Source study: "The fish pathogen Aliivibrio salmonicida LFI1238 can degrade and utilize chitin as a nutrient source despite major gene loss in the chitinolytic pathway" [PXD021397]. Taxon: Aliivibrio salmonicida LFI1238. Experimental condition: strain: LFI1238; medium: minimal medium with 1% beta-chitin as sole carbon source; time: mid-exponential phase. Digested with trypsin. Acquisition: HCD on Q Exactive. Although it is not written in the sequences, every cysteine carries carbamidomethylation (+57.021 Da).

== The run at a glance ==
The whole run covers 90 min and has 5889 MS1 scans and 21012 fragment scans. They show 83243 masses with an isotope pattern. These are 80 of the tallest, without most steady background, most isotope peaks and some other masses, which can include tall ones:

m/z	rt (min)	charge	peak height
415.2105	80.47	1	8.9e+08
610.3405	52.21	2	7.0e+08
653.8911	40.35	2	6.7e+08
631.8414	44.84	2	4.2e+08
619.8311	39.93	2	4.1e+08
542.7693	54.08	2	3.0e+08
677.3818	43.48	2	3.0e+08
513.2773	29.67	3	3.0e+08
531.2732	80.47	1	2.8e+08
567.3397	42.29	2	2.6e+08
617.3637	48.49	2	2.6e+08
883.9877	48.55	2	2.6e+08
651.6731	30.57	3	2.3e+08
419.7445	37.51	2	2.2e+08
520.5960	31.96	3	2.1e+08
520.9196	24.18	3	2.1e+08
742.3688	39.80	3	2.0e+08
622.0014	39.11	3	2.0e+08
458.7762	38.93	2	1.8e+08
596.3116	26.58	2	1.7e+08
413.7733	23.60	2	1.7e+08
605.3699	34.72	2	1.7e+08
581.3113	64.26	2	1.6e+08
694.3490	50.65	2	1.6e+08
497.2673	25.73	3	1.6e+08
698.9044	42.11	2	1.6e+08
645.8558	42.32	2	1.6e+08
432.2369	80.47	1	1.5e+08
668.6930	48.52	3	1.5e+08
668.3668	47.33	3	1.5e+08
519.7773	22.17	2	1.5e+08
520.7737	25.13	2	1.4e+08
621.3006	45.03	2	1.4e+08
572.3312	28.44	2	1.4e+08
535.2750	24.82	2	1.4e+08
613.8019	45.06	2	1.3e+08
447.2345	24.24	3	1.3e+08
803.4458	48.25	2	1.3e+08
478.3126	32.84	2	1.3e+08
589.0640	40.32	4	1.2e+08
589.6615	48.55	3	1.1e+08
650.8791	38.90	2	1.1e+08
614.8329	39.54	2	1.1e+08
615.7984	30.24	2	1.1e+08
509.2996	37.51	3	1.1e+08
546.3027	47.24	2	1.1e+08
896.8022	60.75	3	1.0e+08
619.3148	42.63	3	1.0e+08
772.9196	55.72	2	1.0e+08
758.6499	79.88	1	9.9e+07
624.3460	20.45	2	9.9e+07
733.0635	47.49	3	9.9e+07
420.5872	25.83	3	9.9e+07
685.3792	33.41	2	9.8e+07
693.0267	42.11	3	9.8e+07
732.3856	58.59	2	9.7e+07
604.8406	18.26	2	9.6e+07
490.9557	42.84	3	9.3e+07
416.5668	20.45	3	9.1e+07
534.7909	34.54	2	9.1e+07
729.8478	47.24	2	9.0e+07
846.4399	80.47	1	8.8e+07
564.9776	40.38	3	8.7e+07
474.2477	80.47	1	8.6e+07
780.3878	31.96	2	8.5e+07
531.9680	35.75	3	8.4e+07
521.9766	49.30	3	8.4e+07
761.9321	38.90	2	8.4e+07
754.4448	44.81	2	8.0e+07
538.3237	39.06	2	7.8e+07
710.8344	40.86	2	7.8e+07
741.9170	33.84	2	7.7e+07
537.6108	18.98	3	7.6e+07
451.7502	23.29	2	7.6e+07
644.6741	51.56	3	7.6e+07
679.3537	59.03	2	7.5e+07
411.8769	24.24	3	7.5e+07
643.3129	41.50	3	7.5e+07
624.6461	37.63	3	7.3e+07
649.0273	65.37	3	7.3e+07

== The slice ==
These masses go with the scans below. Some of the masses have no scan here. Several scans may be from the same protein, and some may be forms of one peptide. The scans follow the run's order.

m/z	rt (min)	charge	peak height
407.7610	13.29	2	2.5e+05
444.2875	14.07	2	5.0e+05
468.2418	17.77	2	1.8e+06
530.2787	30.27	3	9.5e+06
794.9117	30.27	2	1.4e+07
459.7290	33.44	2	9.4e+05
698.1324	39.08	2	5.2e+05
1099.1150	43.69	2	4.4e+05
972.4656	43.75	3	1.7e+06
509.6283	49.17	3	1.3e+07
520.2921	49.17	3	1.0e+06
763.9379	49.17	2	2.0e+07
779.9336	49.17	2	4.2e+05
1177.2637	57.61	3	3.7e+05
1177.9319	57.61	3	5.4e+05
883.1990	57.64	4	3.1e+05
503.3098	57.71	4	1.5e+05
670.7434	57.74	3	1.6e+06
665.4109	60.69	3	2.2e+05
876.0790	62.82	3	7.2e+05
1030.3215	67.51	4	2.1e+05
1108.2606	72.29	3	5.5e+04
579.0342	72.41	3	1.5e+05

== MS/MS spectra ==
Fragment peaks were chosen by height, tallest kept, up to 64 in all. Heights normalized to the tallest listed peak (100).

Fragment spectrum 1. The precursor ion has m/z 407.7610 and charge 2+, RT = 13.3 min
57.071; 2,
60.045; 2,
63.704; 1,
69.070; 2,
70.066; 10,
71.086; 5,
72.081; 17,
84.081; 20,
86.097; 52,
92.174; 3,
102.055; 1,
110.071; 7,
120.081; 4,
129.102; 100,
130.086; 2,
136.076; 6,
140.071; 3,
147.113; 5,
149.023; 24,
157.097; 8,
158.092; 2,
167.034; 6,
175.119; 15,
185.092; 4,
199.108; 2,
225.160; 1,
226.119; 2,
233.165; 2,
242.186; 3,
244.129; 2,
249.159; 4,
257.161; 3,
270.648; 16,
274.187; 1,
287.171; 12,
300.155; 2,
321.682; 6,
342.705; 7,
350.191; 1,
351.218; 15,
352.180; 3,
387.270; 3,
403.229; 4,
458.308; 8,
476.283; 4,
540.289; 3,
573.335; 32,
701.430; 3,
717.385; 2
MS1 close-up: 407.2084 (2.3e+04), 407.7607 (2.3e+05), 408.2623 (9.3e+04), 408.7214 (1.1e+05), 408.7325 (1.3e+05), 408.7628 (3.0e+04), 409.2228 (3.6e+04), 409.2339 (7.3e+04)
Putative peptide: IKDALVR
Assignment confidence: firm, 99%
Source protein: Malonyl CoA-acyl carrier protein transacylase (fabD, B6EIZ9)
Assigned peaks: y1 (175.119) | y2 (274.187) | y3 (387.270) | y4 (458.308) | y5 (573.335) | y5^2+ (287.171) | y6 (701.430) | y6^2+ (351.218) | b2 (242.186) | y1-NH3 (158.092) | y2-NH3 (257.161) | y6-NH3^2+ (342.705) | b2-NH3 (225.160) | internal DAL (300.155) | immonium V (72.081) | immonium K-NH3 (84.081) | immonium L/I (86.097)

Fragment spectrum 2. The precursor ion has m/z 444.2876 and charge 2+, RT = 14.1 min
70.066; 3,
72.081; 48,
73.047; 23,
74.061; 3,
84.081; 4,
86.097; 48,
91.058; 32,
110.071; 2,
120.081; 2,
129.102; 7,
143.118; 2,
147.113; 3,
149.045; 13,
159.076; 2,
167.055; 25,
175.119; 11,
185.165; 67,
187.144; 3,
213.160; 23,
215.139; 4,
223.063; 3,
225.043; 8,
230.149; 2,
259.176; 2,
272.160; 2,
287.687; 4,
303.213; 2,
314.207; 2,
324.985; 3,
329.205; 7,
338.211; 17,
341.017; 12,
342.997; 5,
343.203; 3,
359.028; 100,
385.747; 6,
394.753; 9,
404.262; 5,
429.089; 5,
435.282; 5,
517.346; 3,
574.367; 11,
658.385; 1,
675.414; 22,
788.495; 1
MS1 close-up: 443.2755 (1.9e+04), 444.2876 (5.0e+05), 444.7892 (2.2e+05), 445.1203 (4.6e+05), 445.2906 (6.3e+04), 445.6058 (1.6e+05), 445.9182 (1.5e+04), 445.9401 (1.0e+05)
Putative peptide: VLTGLTKR
Assignment confidence: firm, 99%
Source protein: Malonyl CoA-acyl carrier protein transacylase (fabD, B6EIZ9)
Assigned peaks: y1 (175.119) | y2 (303.213) | y3 (404.262) | y4 (517.346) | y4^2+ (259.176) | y5 (574.367) | y5^2+ (287.687) | y6 (675.414) | y6^2+ (338.211) | y7 (788.495) | y7^2+ (394.753) | b2 (213.160) | b3 (314.207) | y6-NH3 (658.385) | y6-H2O^2+ (329.205) | y7-H2O^2+ (385.747) | a2 (185.165) | parent-H2O^2+ (435.282) | internal TG (159.076) | internal LT-CO (187.144) | internal LT (215.139) | internal TK (230.149) | internal LTG (272.160) | immonium V (72.081) | immonium T (74.061) | immonium K-NH3 (84.081) | immonium L/I (86.097)

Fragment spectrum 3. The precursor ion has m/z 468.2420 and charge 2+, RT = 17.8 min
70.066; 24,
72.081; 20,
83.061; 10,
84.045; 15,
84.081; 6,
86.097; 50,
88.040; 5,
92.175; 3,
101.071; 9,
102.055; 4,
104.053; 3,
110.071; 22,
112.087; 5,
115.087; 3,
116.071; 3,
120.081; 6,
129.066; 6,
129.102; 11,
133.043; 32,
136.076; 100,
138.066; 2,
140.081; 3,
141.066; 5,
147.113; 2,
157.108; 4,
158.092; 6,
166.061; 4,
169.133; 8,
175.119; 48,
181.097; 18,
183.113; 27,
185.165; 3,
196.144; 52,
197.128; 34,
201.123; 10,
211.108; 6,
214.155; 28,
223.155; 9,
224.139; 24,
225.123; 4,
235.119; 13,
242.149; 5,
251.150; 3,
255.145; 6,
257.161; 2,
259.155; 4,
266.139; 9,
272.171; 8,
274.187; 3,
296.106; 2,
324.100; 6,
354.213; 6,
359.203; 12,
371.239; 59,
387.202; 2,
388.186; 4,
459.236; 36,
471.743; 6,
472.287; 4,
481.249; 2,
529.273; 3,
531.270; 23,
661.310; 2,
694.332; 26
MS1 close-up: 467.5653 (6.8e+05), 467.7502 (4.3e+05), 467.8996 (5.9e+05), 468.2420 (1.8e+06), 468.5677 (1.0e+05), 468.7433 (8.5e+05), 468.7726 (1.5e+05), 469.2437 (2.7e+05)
Putative peptide: QLYCPVR
Assignment confidence: firm, 99%
Source protein: Malonyl CoA-acyl carrier protein transacylase (fabD, B6EIZ9)
Assigned peaks: y1 (175.119) | y2 (274.187) | y3 (371.239) | y4 (531.270) | y4^2+ (266.139) | y5 (694.332) | b2 (242.149) | y1-H2O (157.108) | y1-NH3 (158.092) | y2-NH3 (257.161) | y3-NH3 (354.213) | b2-H2O (224.139) | b2-NH3 (225.123) | b3-H2O (387.202) | b3-NH3 (388.186) | a1 (101.071) | a2 (214.155) | parent-H2O^2+ (459.236) | internal PV-CO (169.133) | internal PV (197.128) | internal YC-CO (296.106) | internal YC (324.100) | immonium P (70.066) | immonium V (72.081) | immonium Q-NH3 (84.045) | immonium L/I (86.097) | immonium R-NH3 (112.087) | immonium C(cam) (133.043) | immonium Y (136.076)

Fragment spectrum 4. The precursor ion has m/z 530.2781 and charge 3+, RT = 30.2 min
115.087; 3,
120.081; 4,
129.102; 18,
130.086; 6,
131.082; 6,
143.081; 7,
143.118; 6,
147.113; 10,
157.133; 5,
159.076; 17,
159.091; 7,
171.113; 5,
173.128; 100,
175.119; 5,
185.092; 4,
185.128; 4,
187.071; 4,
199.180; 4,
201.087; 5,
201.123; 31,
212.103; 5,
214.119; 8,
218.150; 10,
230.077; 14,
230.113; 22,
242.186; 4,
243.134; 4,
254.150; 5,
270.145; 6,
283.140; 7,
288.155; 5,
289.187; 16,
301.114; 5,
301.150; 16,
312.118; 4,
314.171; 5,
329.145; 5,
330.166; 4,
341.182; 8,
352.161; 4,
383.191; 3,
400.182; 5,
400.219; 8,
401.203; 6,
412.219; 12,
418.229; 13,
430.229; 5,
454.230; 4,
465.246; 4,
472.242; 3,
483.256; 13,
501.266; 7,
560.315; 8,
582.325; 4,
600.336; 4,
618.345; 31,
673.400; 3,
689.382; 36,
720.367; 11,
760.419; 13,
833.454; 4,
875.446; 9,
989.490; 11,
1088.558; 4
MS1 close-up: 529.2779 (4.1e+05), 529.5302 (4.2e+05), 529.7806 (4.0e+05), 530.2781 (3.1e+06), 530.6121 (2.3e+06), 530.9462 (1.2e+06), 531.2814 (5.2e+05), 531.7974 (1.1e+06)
Putative peptide: SLSAAAVNDAASLEAAK
Assignment confidence: firm, 99%
Source protein: Malonyl CoA-acyl carrier protein transacylase (fabD, B6EIZ9)
Assigned peaks: y1 (147.113) | y2 (218.150) | y3 (289.187) | y4 (418.229) | y6 (618.345) | y7 (689.382) | y8 (760.419) | y9 (875.446) | y10 (989.490) | y11 (1088.558) | b2 (201.123) | b3 (288.155) | b5 (430.229) | b6 (501.266) | b7 (600.336) | y1-H2O (129.102) | y1-NH3 (130.086) | y4-H2O (400.219) | y4-NH3 (401.203) | b3-H2O (270.145) | b4-H2O (341.182) | b5-H2O (412.219) | b6-H2O (483.256) | b7-H2O (582.325) | a2 (173.128) | internal AA-CO (115.087) | internal SA-CO (131.082) | internal AA (143.081) | internal AV-CO (143.118) | internal SA (159.076) | internal AV (171.113) | internal DA (187.071) | internal EA (201.087) | internal SAA-H2O (212.103) | internal VN (214.119) | internal ND (230.077) | internal SAA (230.113) | internal LE (243.134) | internal NDA (301.114) | internal SAAA (301.150) | internal LEA (314.171) | internal VND (329.145) | internal SLE (330.166) | internal AVND (400.182)

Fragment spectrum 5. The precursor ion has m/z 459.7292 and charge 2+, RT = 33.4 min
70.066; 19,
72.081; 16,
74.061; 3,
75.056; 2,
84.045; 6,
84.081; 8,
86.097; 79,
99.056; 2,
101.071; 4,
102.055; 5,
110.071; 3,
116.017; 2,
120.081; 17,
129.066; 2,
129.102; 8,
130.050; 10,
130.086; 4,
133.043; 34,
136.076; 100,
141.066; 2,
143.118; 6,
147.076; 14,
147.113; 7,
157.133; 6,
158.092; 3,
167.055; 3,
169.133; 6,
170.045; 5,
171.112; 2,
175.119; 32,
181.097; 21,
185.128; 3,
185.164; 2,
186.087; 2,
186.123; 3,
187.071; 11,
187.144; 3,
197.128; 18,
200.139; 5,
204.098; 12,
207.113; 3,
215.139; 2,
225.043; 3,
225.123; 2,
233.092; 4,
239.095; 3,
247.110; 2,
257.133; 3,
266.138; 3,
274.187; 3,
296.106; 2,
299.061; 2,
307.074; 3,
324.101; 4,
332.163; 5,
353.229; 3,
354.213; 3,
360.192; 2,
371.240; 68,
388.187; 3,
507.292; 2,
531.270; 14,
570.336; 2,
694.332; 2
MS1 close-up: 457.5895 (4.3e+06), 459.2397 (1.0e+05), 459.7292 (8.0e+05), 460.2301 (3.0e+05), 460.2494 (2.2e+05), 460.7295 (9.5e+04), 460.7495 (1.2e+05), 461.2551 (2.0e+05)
Compared with scan 3, the neutral mass is about 17.03 Da lighter. Recurring here: that scan's y1, y2, y3, y4, y4^2+ and y5. Moved by the same mass: scan 3's b2 to 225.123.
Putative peptide: (pyro)-QLYCPVR
Assignment confidence: firm, 99%
Source protein: Malonyl CoA-acyl carrier protein transacylase (fabD, B6EIZ9)
Assigned peaks: y1 (175.119) | y2 (274.187) | y3 (371.240) | y4 (531.270) | y4^2+ (266.138) | y5 (694.332) | b2 (225.123) | b3 (388.187) | y1-NH3 (158.092) | y3-H2O (353.229) | y3-NH3 (354.213) | b2-H2O (207.113) | a1 (84.045) | a2 (197.128) | a3 (360.192) | internal YC-CO (296.106) | internal YC (324.101) | immonium P (70.066) | immonium V (72.081) | immonium L/I (86.097) | immonium Q (101.071) | immonium C(cam) (133.043) | immonium Y (136.076)

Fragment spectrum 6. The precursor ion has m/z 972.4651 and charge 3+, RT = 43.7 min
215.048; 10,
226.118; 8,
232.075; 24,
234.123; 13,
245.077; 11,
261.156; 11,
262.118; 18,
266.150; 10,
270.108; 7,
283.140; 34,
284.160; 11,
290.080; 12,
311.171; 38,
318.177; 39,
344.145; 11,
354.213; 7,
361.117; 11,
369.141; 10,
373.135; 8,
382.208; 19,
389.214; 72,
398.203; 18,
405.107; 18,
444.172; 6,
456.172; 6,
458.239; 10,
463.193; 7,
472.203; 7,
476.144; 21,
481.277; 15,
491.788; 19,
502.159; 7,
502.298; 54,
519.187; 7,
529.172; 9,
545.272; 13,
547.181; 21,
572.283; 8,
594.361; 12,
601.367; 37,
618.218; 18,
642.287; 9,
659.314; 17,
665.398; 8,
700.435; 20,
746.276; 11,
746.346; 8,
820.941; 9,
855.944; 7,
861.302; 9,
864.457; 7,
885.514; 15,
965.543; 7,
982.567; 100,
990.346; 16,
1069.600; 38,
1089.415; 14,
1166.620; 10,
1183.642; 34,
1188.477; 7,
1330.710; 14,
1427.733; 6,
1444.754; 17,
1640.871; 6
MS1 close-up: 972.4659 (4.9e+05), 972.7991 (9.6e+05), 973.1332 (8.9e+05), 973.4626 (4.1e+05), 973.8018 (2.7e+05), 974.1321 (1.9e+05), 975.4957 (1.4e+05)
Putative peptide: ACEDAAQDEVVSPVNFNSPGQVVIAGNK
Assignment confidence: firm, 99%
Source protein: Malonyl CoA-acyl carrier protein transacylase (fabD, B6EIZ9)
Assigned peaks: y2 (261.156) | y3 (318.177) | y4 (389.214) | y5 (502.298) | y6 (601.367) | y7 (700.435) | y9 (885.514) | y10 (982.567) | y10^2+ (491.788) | y11 (1069.600) | y12 (1183.642) | y13 (1330.710) | y14 (1444.754) | y16 (1640.871) | y16^2+ (820.941) | y17^2+ (864.457) | b2 (232.075) | b3 (361.117) | b4 (476.144) | b5 (547.181) | b6 (618.218) | b7 (746.276) | b8 (861.302) | b9 (990.346) | b10 (1089.415) | b11 (1188.477) | y10-NH3 (965.543) | y12-NH3 (1166.620) | y14-NH3 (1427.733) | y17-NH3^2+ (855.944) | b5-H2O (529.172) | a5 (519.187) | internal NF-CO (234.123) | internal ED (245.077) | internal NF (262.118) | internal VSP-H2O (266.150) | internal PGQ (283.140) | internal VSP (284.160) | internal CE (290.080) | internal PVN (311.171) | internal DEV (344.145) | internal QDE (373.135) | internal PGQV (382.208) | internal SPVN (398.203) | internal CED (405.107) | internal AQDE (444.172) | internal PVNF (458.239) | internal NFNS (463.193) | internal QDEV (472.203) | internal PGQVV (481.277) | internal PVNFN (572.283) | internal PGQVVI (594.361) | internal PVNFNS (659.314)

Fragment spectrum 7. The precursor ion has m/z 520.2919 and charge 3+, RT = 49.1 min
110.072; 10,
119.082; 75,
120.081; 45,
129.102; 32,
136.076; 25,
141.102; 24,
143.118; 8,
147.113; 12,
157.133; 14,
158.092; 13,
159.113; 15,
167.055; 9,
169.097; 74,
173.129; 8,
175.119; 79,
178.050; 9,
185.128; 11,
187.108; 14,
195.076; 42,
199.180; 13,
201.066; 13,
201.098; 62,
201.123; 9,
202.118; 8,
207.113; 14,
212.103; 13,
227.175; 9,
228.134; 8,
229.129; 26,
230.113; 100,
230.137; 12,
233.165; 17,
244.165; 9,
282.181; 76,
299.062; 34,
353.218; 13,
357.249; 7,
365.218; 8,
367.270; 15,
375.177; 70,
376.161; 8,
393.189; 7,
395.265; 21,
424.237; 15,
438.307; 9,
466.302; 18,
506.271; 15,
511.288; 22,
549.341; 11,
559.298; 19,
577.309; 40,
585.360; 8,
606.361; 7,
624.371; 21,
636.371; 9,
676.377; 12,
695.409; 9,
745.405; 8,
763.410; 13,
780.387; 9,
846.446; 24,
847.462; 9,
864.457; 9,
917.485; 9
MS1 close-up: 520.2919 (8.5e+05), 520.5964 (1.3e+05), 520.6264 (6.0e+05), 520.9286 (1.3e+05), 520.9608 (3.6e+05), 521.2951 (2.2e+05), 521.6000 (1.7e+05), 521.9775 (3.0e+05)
Putative peptide: TQPALLATSVALW(diox)R
Assignment confidence: good, 90%
Source protein: Malonyl CoA-acyl carrier protein transacylase (fabD, B6EIZ9)
Assigned peaks: y1 (175.119) | y2 (393.189) | y3 (506.271) | y4 (577.309) | y5 (676.377) | y6 (763.410) | y7 (864.457) | b2 (230.113) | b5 (511.288) | b6 (624.371) | b7 (695.409) | y1-NH3 (158.092) | y2-H2O (375.177) | y2-NH3 (376.161) | y4-H2O (559.298) | y6-H2O (745.405) | y7-H2O (846.446) | y8-H2O (917.485) | b2-H2O (212.103) | b6-H2O (606.361) | a2 (202.118) | internal PAL (282.181) | internal PALL (395.265) | internal PALLA (466.302)

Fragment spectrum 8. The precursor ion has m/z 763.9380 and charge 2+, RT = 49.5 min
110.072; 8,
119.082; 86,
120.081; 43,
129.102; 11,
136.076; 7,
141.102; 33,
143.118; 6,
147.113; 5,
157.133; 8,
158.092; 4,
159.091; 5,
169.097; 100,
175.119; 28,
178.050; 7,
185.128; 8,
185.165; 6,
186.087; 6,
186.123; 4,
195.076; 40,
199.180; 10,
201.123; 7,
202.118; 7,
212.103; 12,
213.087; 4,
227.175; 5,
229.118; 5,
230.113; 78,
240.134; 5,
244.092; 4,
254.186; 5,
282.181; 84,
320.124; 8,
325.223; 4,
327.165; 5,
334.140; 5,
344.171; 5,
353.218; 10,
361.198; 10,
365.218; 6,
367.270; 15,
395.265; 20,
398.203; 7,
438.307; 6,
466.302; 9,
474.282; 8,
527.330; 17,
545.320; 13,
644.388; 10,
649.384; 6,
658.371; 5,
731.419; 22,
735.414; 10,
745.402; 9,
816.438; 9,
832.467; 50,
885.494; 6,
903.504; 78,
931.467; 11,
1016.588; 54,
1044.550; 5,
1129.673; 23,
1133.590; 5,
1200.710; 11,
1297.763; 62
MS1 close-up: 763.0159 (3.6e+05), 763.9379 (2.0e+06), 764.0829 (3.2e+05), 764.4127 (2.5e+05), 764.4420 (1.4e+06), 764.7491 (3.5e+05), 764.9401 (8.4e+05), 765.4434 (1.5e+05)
Relative to scan 7, this peptide measures about 31.99 Da lighter. Recurring here: scan 7's b2 and y1. Moved by the same mass: scan 7's y2 to 361.198, y3 to 474.282, y4 to 545.320, y5 to 644.388, y6 to 731.419.
Putative peptide: TQPALLATSVALWR
Assignment confidence: firm, 99%
Source protein: Malonyl CoA-acyl carrier protein transacylase (fabD, B6EIZ9)
Assigned peaks: y1 (175.119) | y2 (361.198) | y3 (474.282) | y4 (545.320) | y5 (644.388) | y6 (731.419) | y7 (832.467) | y8 (903.504) | y9 (1016.588) | y10 (1129.673) | y11 (1200.710) | y12 (1297.763) | y12^2+ (649.384) | b2 (230.113) | b3 (327.165) | b4 (398.203) | y1-NH3 (158.092) | y2-NH3 (344.171) | y8-H2O (885.494) | b2-H2O (212.103) | b2-NH3 (213.087) | a2 (202.118) | internal PA-CO (141.102) | internal AL-CO (157.133) | internal PA (169.097) | internal AL (185.128) | internal LL-CO (199.180) | internal LL (227.175) | internal PAL (282.181) | internal PALL (395.265) | internal PALLA (466.302) | immonium W (159.091)

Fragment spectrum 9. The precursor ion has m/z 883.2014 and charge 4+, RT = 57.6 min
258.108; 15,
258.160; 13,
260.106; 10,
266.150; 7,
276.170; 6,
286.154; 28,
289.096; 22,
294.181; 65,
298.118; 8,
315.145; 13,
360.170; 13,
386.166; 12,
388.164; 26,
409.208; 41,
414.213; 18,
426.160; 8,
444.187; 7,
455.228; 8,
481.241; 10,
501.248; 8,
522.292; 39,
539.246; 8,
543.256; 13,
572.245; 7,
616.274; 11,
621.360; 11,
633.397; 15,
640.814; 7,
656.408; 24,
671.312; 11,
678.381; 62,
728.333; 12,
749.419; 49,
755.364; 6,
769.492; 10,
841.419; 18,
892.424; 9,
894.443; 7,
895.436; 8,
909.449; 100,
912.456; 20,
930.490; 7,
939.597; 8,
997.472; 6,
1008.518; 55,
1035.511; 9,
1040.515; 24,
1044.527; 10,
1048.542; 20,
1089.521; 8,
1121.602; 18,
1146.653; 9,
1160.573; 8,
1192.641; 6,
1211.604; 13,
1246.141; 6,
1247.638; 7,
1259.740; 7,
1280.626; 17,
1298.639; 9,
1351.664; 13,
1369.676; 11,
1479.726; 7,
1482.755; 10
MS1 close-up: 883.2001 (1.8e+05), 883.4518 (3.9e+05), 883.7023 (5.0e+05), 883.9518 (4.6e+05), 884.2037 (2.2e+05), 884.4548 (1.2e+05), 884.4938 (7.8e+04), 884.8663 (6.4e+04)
Putative peptide: VWQEQGLAQPSVLAGHSLGEYSALVCAGVIDFK
Assignment confidence: firm, 99%
Source protein: Malonyl CoA-acyl carrier protein transacylase (fabD, B6EIZ9)
Assigned peaks: y2 (294.181) | y3 (409.208) | y4 (522.292) | y5 (621.360) | y6 (678.381) | y7 (749.419) | y8 (909.449) | y8^2+ (455.228) | y9 (1008.518) | y10 (1121.602) | y11 (1192.641) | b2 (286.154) | b3 (414.213) | b4 (543.256) | b5 (671.312) | b6 (728.333) | b7 (841.419) | b8 (912.456) | b9 (1040.515) | b20^2+ (1044.527) | y2-H2O (276.170) | y8-NH3 (892.424) | b8-H2O (894.443) | b8-NH3 (895.436) | b22-H2O^2+ (1160.573) | a2 (258.160) | internal QE (258.108) | internal VC (260.106) | internal CAG (289.096) | internal WQ (315.145) | internal QEQ (386.166) | internal VCAG (388.164) | internal WQE (444.187) | internal WQEQ (572.245)

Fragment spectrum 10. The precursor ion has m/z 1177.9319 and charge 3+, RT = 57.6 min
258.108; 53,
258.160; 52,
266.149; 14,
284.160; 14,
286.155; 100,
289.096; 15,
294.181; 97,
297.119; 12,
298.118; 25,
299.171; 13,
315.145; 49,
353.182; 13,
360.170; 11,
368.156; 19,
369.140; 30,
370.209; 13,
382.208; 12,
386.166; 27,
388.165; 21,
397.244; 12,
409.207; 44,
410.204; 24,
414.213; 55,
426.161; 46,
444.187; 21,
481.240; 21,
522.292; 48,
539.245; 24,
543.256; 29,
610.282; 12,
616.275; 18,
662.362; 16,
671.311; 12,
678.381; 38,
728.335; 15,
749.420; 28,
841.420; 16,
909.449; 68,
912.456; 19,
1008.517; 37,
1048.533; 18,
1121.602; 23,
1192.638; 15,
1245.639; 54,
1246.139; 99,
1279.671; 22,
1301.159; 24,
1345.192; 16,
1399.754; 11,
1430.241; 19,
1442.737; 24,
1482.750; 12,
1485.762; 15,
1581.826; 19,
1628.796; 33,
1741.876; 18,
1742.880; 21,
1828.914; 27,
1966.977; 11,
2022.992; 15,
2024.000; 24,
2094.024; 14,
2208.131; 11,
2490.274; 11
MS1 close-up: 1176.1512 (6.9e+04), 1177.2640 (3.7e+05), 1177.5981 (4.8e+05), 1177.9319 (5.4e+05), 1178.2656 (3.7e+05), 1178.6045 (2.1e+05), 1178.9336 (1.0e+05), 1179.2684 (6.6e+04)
Putative peptide: VWQEQGLAQPSVLAGHSLGEYSALVCAGVIDFK picked at isotope +2
Assignment confidence: firm, 99%
Source protein: Malonyl CoA-acyl carrier protein transacylase (fabD, B6EIZ9)
Assigned peaks: y2 (294.181) | y3 (409.207) | y4 (522.292) | y6 (678.381) | y7 (749.420) | y8 (909.449) | y9 (1008.517) | y10 (1121.602) | y11 (1192.638) | y12 (1279.671) | y13 (1442.737) | y15 (1628.796) | y16 (1741.876) | y17 (1828.914) | y19 (2022.992) | y20 (2094.024) | y24 (2490.274) | y24^2+ (1245.639) | y26^2+ (1345.192) | y28^2+ (1430.241) | b2 (286.155) | b3 (414.213) | b4 (543.256) | b5 (671.311) | b6 (728.335) | b7 (841.420) | b8 (912.456) | y25-NH3^2+ (1301.159) | y29-NH3^2+ (1485.762) | a2 (258.160) | internal QE (258.108) | internal PSV-H2O (266.149) | internal PSV (284.160) | internal CAG (289.096) | internal QGL (299.171) | internal WQ (315.145) | internal QEQ-H2O (368.156) | internal QGLA (370.209) | internal QEQ (386.166) | internal VCAG (388.165) | internal PSVL (397.244) | internal WQE (444.187) | y24^2+ isotope (1246.139) | y16 isotope (1742.880) | y19 isotope (2024.000)

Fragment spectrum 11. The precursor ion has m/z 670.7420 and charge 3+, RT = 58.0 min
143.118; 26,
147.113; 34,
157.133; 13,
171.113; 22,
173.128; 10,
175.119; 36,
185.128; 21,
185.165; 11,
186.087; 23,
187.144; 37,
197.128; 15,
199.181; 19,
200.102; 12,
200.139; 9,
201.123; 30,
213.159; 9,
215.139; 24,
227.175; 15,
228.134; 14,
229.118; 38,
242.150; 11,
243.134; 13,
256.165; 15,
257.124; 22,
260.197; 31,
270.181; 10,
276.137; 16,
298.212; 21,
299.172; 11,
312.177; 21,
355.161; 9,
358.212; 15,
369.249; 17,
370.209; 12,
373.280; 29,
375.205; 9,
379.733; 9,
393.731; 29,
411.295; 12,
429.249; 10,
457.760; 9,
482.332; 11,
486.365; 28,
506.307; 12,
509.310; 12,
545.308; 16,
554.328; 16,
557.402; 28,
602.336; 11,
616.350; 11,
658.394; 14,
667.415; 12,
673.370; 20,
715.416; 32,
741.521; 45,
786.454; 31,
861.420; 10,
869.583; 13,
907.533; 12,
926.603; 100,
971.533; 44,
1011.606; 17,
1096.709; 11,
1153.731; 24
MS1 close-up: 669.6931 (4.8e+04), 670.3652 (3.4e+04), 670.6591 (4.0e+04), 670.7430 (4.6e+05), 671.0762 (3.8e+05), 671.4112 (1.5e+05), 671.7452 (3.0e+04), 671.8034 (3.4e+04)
Putative peptide: M(ox)KVAVIGAAGGIGQALALLLK
Assignment confidence: firm, 99%
Source protein: Malate dehydrogenase (mdh, B6EL39)
Assigned peaks: y1 (147.113) | y2 (260.197) | y3 (373.280) | y3^2+ (187.144) | y4 (486.365) | y5 (557.402) | y7 (741.521) | y8 (869.583) | y9 (926.603) | y11 (1096.709) | y12 (1153.731) | b2 (276.137) | b3 (375.205) | b5 (545.308) | b6 (658.394) | b7 (715.416) | b7^2+ (358.212) | b8 (786.454) | b8^2+ (393.731) | b9^2+ (429.249) | b10^2+ (457.760) | b11 (971.533) | b11-CH4SO (907.533) | internal VA-CO (143.118) | internal AL-CO (157.133) | internal VA (171.113) | internal AL (185.128) | internal VI-CO (185.165) | internal GQ (186.087) | internal LL-CO (199.181) | internal QA (200.102) | internal VI (213.159) | internal LL (227.175) | internal GGI (228.134) | internal IGA (242.150) | internal ALA (256.165) | internal GQA (257.124) | internal VAV (270.181) | internal LAL (298.212) | internal IGQ (299.172) | internal ALAL (369.249) | internal IGQA (370.209) | internal LALL (411.295)

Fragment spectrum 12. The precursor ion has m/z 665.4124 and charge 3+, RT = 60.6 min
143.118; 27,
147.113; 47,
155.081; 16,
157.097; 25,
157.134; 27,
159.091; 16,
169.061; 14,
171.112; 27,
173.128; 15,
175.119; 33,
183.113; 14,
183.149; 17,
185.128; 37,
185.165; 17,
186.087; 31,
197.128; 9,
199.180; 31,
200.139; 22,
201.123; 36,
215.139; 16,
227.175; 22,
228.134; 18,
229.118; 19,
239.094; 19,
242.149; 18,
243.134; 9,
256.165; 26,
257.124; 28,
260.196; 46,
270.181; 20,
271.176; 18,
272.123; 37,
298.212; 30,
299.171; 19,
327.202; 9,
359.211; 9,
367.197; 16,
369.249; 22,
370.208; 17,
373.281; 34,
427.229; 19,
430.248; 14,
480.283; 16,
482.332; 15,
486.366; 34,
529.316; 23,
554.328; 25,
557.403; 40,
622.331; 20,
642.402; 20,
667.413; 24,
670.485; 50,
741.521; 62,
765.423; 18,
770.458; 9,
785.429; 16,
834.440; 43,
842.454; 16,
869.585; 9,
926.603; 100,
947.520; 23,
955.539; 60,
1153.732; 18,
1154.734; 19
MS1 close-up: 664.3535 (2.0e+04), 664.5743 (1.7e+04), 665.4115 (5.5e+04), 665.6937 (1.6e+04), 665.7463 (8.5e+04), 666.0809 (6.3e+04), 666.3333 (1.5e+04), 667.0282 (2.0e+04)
Against scan 11, the neutral mass is about 15.99 Da lighter. Recurring here: that scan's y2, y3, y4, y5, y7, y8, y9 and y12. Shifted by that mass: that scan's b3 to 359.211, b5 to 529.316, b6 to 642.402, b8 to 770.458, b11 to 955.539.
Putative peptide: MKVAVIGAAGGIGQALALLLK
Assignment confidence: firm, 99%
Source protein: Malate dehydrogenase (mdh, B6EL39)
Assigned peaks: y1 (147.113) | y2 (260.196) | y3 (373.281) | y4 (486.366) | y5 (557.403) | y6 (670.485) | y7 (741.521) | y8 (869.585) | y9 (926.603) | y12 (1153.732) | b3 (359.211) | b4 (430.248) | b5 (529.316) | b6 (642.402) | b8 (770.458) | b11 (955.539) | internal AGG (186.087) | internal GGI (228.134) | internal IGA (242.149) | internal ALA (256.165) | internal GQA (257.124) | internal VAV (270.181) | internal LAL (298.212) | internal IGQ (299.171) | internal ALAL (369.249) | internal IGQA (370.208) | y12 isotope (1154.734)

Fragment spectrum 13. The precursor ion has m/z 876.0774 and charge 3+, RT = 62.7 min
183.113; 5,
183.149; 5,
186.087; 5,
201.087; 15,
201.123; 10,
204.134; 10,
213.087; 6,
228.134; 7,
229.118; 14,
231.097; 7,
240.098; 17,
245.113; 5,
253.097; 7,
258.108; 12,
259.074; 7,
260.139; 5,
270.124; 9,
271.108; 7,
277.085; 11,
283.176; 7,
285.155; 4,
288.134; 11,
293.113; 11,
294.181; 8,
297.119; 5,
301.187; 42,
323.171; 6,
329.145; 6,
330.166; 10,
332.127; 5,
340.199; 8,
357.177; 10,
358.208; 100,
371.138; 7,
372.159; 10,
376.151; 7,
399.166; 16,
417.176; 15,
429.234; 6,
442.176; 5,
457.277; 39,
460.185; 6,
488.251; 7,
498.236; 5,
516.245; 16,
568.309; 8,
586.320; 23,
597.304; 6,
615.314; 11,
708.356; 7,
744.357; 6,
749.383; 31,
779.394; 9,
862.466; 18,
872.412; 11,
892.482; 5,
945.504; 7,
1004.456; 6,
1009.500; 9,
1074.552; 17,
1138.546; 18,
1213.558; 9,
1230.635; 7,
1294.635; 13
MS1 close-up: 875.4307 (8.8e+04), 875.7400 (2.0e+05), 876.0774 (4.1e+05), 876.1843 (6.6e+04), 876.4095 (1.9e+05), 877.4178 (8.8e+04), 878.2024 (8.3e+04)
Putative peptide: WTEVVEQMAEQGVEM(ox)LYEVGPGK picked at isotope +1
Assignment confidence: good, 95%
Source protein: Malonyl CoA-acyl carrier protein transacylase (fabD, B6EIZ9)
Assigned peaks: y2 (204.134) | y3 (301.187) | y4 (358.208) | y5 (457.277) | y6 (586.320) | y7 (749.383) | y8 (862.466) | y9 (1009.500) | y10 (1138.546) | y12 (1294.635) | b2 (288.134) | b3 (417.176) | b4 (516.245) | b5 (615.314) | b6 (744.357) | b7 (872.412) | y3-H2O (283.176) | y4-H2O (340.199) | y6-H2O (568.309) | y9-CH4SO (945.504) | y10-CH4SO (1074.552) | y12-CH4SO (1230.635) | b2-H2O (270.124) | b3-H2O (399.166) | b4-H2O (498.236) | b5-H2O (597.304) | a2 (260.139) | a4 (488.251) | internal QG (186.087) | internal AE (201.087) | internal EV-CO (201.123) | internal TE-H2O (213.087) | internal EV (229.118) | internal TE (231.097) | internal EQ-H2O (240.098) | internal EQ (258.108) | internal EM(ox)-H2O (259.074) | internal EM(ox) (277.085) | internal QGV (285.155) | internal YE (293.113) | internal AEQ (329.145) | internal TEV (330.166) | internal MAE (332.127) | internal VEQ (357.177) | internal VEM(ox) (376.151) | internal TEVV (429.234) | internal EQMA (460.185)

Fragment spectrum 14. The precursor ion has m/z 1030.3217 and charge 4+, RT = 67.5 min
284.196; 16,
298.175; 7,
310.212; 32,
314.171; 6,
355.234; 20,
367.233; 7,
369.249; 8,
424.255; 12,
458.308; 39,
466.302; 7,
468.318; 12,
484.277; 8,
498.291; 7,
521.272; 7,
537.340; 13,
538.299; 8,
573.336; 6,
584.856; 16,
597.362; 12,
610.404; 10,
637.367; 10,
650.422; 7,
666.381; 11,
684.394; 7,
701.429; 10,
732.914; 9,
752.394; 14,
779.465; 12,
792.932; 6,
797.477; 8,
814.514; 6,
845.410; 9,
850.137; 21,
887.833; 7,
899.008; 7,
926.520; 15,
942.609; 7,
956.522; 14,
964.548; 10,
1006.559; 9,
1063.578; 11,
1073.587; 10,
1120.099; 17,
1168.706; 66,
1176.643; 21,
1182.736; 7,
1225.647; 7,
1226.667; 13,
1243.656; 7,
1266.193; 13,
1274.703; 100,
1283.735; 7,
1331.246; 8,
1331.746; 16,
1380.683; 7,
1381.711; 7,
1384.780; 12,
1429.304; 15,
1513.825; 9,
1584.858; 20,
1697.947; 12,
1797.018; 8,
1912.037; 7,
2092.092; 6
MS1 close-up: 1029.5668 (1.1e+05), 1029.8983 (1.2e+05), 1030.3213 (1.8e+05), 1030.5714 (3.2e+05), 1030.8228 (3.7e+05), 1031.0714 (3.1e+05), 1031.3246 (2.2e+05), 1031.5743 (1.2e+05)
Relative to scan 1, the neutral mass is about 3303.75 Da heavier. Recurring here: scan 1's y4, y5 and y6.
Putative peptide: LAVALESIEFSTPVLPVINNVDVIAETDPEKIKDALVR
Assignment confidence: firm, 99%
Source protein: Malonyl CoA-acyl carrier protein transacylase (fabD, B6EIZ9)
Assigned peaks: y4 (458.308) | y5 (573.336) | y6 (701.429) | y7 (814.514) | y8 (942.609) | y10 (1168.706) | y10^2+ (584.856) | y11 (1283.735) | y12 (1384.780) | y13 (1513.825) | y14 (1584.858) | y14^2+ (792.932) | y15 (1697.947) | y16 (1797.018) | y16^2+ (899.008) | y17 (1912.037) | y17^2+ (956.522) | y20^2+ (1120.099) | y21^2+ (1176.643) | y23^2+ (1274.703) | y23^3+ (850.137) | y24^2+ (1331.246) | y24^3+ (887.833) | y26^2+ (1429.304) | b3 (284.196) | b4 (355.234) | b5 (468.318) | b6 (597.362) | b7 (684.394) | b8 (797.477) | b9 (926.520) | b10 (1073.587) | y23-NH3^2+ (1266.193) | b7-H2O (666.381) | b8-H2O (779.465) | b12-H2O (1243.656) | internal TPV (298.175) | internal PVL (310.212) | internal ALE (314.171) | internal PVIN (424.255) | internal PVINN (538.299) | internal PVINNV (637.367) | y24^2+ isotope (1331.746)

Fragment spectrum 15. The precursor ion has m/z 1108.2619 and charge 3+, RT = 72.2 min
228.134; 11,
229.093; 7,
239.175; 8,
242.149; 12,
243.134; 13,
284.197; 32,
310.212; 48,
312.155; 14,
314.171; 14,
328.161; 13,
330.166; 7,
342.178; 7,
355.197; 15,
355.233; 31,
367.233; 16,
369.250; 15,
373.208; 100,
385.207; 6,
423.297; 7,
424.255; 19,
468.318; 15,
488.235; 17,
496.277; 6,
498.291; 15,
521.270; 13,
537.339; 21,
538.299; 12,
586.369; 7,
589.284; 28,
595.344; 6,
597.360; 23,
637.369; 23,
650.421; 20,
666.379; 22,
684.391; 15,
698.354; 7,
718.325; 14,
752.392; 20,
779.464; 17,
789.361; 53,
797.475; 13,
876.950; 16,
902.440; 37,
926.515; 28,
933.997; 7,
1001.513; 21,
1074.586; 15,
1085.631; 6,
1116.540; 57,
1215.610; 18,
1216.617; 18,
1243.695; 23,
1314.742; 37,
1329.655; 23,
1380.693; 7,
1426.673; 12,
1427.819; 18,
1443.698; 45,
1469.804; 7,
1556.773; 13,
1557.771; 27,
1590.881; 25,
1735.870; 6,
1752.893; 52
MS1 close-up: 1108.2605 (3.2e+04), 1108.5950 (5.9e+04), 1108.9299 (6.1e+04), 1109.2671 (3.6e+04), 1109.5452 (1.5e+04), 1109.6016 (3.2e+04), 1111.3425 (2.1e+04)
Relative to scan 14, this peptide measures about 795.49 Da lighter. Shared peaks include scan 14's b3, b4, b5, b6, b7, b8 and b9. Moved by the same mass: that scan's y10 to 373.208 (y3 here), y11 to 488.235 (y4 here), y12 to 589.284 (y5 here), y13 to 718.325 (y6 here), y14 to 789.361 (y7 here).
Putative peptide: LAVALESIEFSTPVLPVINNVDVIAETDPEK
Assignment confidence: firm, 99%
Source protein: Malonyl CoA-acyl carrier protein transacylase (fabD, B6EIZ9)
Assigned peaks: y3 (373.208) | y4 (488.235) | y5 (589.284) | y6 (718.325) | y7 (789.361) | y8 (902.440) | y9 (1001.513) | y10 (1116.540) | y11 (1215.610) | y12 (1329.655) | y13 (1443.698) | y14 (1556.773) | y16 (1752.893) | y16^2+ (876.950) | b3 (284.197) | b4 (355.233) | b5 (468.318) | b6 (597.360) | b7 (684.391) | b8 (797.475) | b9 (926.515) | y3-H2O (355.197) | y13-NH3 (1426.673) | y16-NH3 (1735.870) | b7-H2O (666.379) | b8-H2O (779.464) | internal IN (228.134) | internal NN (229.093) | internal AVA (242.149) | internal LE (243.134) | internal PVL (310.212) | internal LES-H2O (312.155) | internal ALE (314.171) | internal NNV (328.161) | internal LES (330.166) | internal INN (342.178) | internal STPV (385.207) | internal LPVI (423.297) | internal PVIN (424.255) | internal PVINN (538.299) | internal PVINNV (637.369) | y11 isotope (1216.617)

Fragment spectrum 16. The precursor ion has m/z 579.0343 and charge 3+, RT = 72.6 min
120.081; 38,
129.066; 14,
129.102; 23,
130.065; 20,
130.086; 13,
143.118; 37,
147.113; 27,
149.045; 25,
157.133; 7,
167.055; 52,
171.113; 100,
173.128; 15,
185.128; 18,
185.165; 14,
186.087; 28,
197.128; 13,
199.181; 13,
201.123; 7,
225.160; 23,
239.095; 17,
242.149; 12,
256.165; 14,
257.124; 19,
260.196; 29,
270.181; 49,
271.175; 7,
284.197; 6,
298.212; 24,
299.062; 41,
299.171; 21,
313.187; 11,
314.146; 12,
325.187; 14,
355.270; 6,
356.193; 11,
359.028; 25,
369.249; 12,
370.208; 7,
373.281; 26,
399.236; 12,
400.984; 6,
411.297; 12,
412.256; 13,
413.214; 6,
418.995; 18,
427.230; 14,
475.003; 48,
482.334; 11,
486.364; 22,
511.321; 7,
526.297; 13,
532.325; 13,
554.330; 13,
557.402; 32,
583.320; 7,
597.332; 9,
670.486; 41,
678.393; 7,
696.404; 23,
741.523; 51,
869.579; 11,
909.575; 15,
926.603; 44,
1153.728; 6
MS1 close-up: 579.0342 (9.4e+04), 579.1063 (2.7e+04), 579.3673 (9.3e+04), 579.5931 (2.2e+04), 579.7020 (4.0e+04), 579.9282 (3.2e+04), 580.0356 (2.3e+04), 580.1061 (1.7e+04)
Against scan 12, this peptide measures about 259.13 Da lighter. Shared peaks include scan 12's y3, y4, y5, y6, y7, y8, y9 and y12. Shifted by that mass: scan 12's b4 to 171.113 (b2 here), b5 to 270.181 (b3 here), b8 to 511.321 (b6 here), b11 to 696.404 (b9 here).
Putative peptide: VAVIGAAGGIGQALALLLK
Assignment confidence: firm, 99%
Source protein: Malate dehydrogenase (mdh, B6EL39)
Assigned peaks: y1 (147.113) | y2 (260.196) | y3 (373.281) | y4 (486.364) | y5 (557.402) | y6 (670.486) | y7 (741.523) | y8 (869.579) | y9 (926.603) | y12 (1153.728) | b2 (171.113) | b3 (270.181) | b6 (511.321) | b9 (696.404) | y1-H2O (129.102) | y1-NH3 (130.086) | y3-H2O (355.270) | y9-NH3 (909.575) | b9-H2O (678.393) | a2 (143.118) | internal GA (129.066) | internal AL-CO (157.133) | internal AL (185.128) | internal GQ (186.087) | internal IGA (242.149) | internal ALA (256.165) | internal GQA (257.124) | internal AVI (284.197) | internal LAL (298.212) | internal IGQ (299.171) | internal QAL (313.187) | internal GIGQ (356.193) | internal ALAL (369.249) | internal IGQA (370.208) | internal LALL (411.297)

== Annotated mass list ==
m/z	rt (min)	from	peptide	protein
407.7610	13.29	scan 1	IKDALVR	fabD
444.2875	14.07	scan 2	VLTGLTKR	fabD
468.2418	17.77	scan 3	QLYCPVR	fabD
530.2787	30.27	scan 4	SLSAAAVNDAASLEAAK	fabD
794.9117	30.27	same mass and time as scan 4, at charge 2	SLSAAAVNDAASLEAAK	fabD
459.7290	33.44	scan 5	(pyro)-QLYCPVR	fabD
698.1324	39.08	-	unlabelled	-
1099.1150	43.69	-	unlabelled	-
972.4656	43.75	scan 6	ACEDAAQDEVVSPVNFNSPGQVVIAGNK	fabD
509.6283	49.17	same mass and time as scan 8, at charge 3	TQPALLATSVALWR	fabD
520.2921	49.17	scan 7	TQPALLATSVALW(diox)R	fabD
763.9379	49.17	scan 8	TQPALLATSVALWR	fabD
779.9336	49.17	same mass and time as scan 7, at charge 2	TQPALLATSVALW(diox)R	fabD
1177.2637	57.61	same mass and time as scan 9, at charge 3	VWQEQGLAQPSVLAGHSLGEYSALVCAGVIDFK	fabD
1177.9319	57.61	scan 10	VWQEQGLAQPSVLAGHSLGEYSALVCAGVIDFK picked at isotope +2	fabD
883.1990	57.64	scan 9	VWQEQGLAQPSVLAGHSLGEYSALVCAGVIDFK	fabD
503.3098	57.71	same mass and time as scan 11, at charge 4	M(ox)KVAVIGAAGGIGQALALLLK	mdh
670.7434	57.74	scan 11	M(ox)KVAVIGAAGGIGQALALLLK	mdh
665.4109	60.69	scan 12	MKVAVIGAAGGIGQALALLLK	mdh
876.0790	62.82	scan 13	WTEVVEQMAEQGVEM(ox)LYEVGPGK picked at isotope +1	fabD
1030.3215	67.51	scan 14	LAVALESIEFSTPVLPVINNVDVIAETDPEKIKDALVR	fabD
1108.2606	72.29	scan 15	LAVALESIEFSTPVLPVINNVDVIAETDPEK	fabD
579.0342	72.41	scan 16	VAVIGAAGGIGQALALLLK	mdh

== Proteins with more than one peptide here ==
- Scans 1, 2, 3, 4, 5, 6, 7, 8, 9, 10, 13, 14 and 15: 10 peptides of Malonyl CoA-acyl carrier protein transacylase (fabD, B6EIZ9). These scans cover residues 62-108, 146-173, 212-287 and 291-307 of its 307 residues.
- Scans 11, 12 and 16: 2 peptides of Malate dehydrogenase (mdh, B6EL39). These scans cover residues 1-21 of its 311 residues.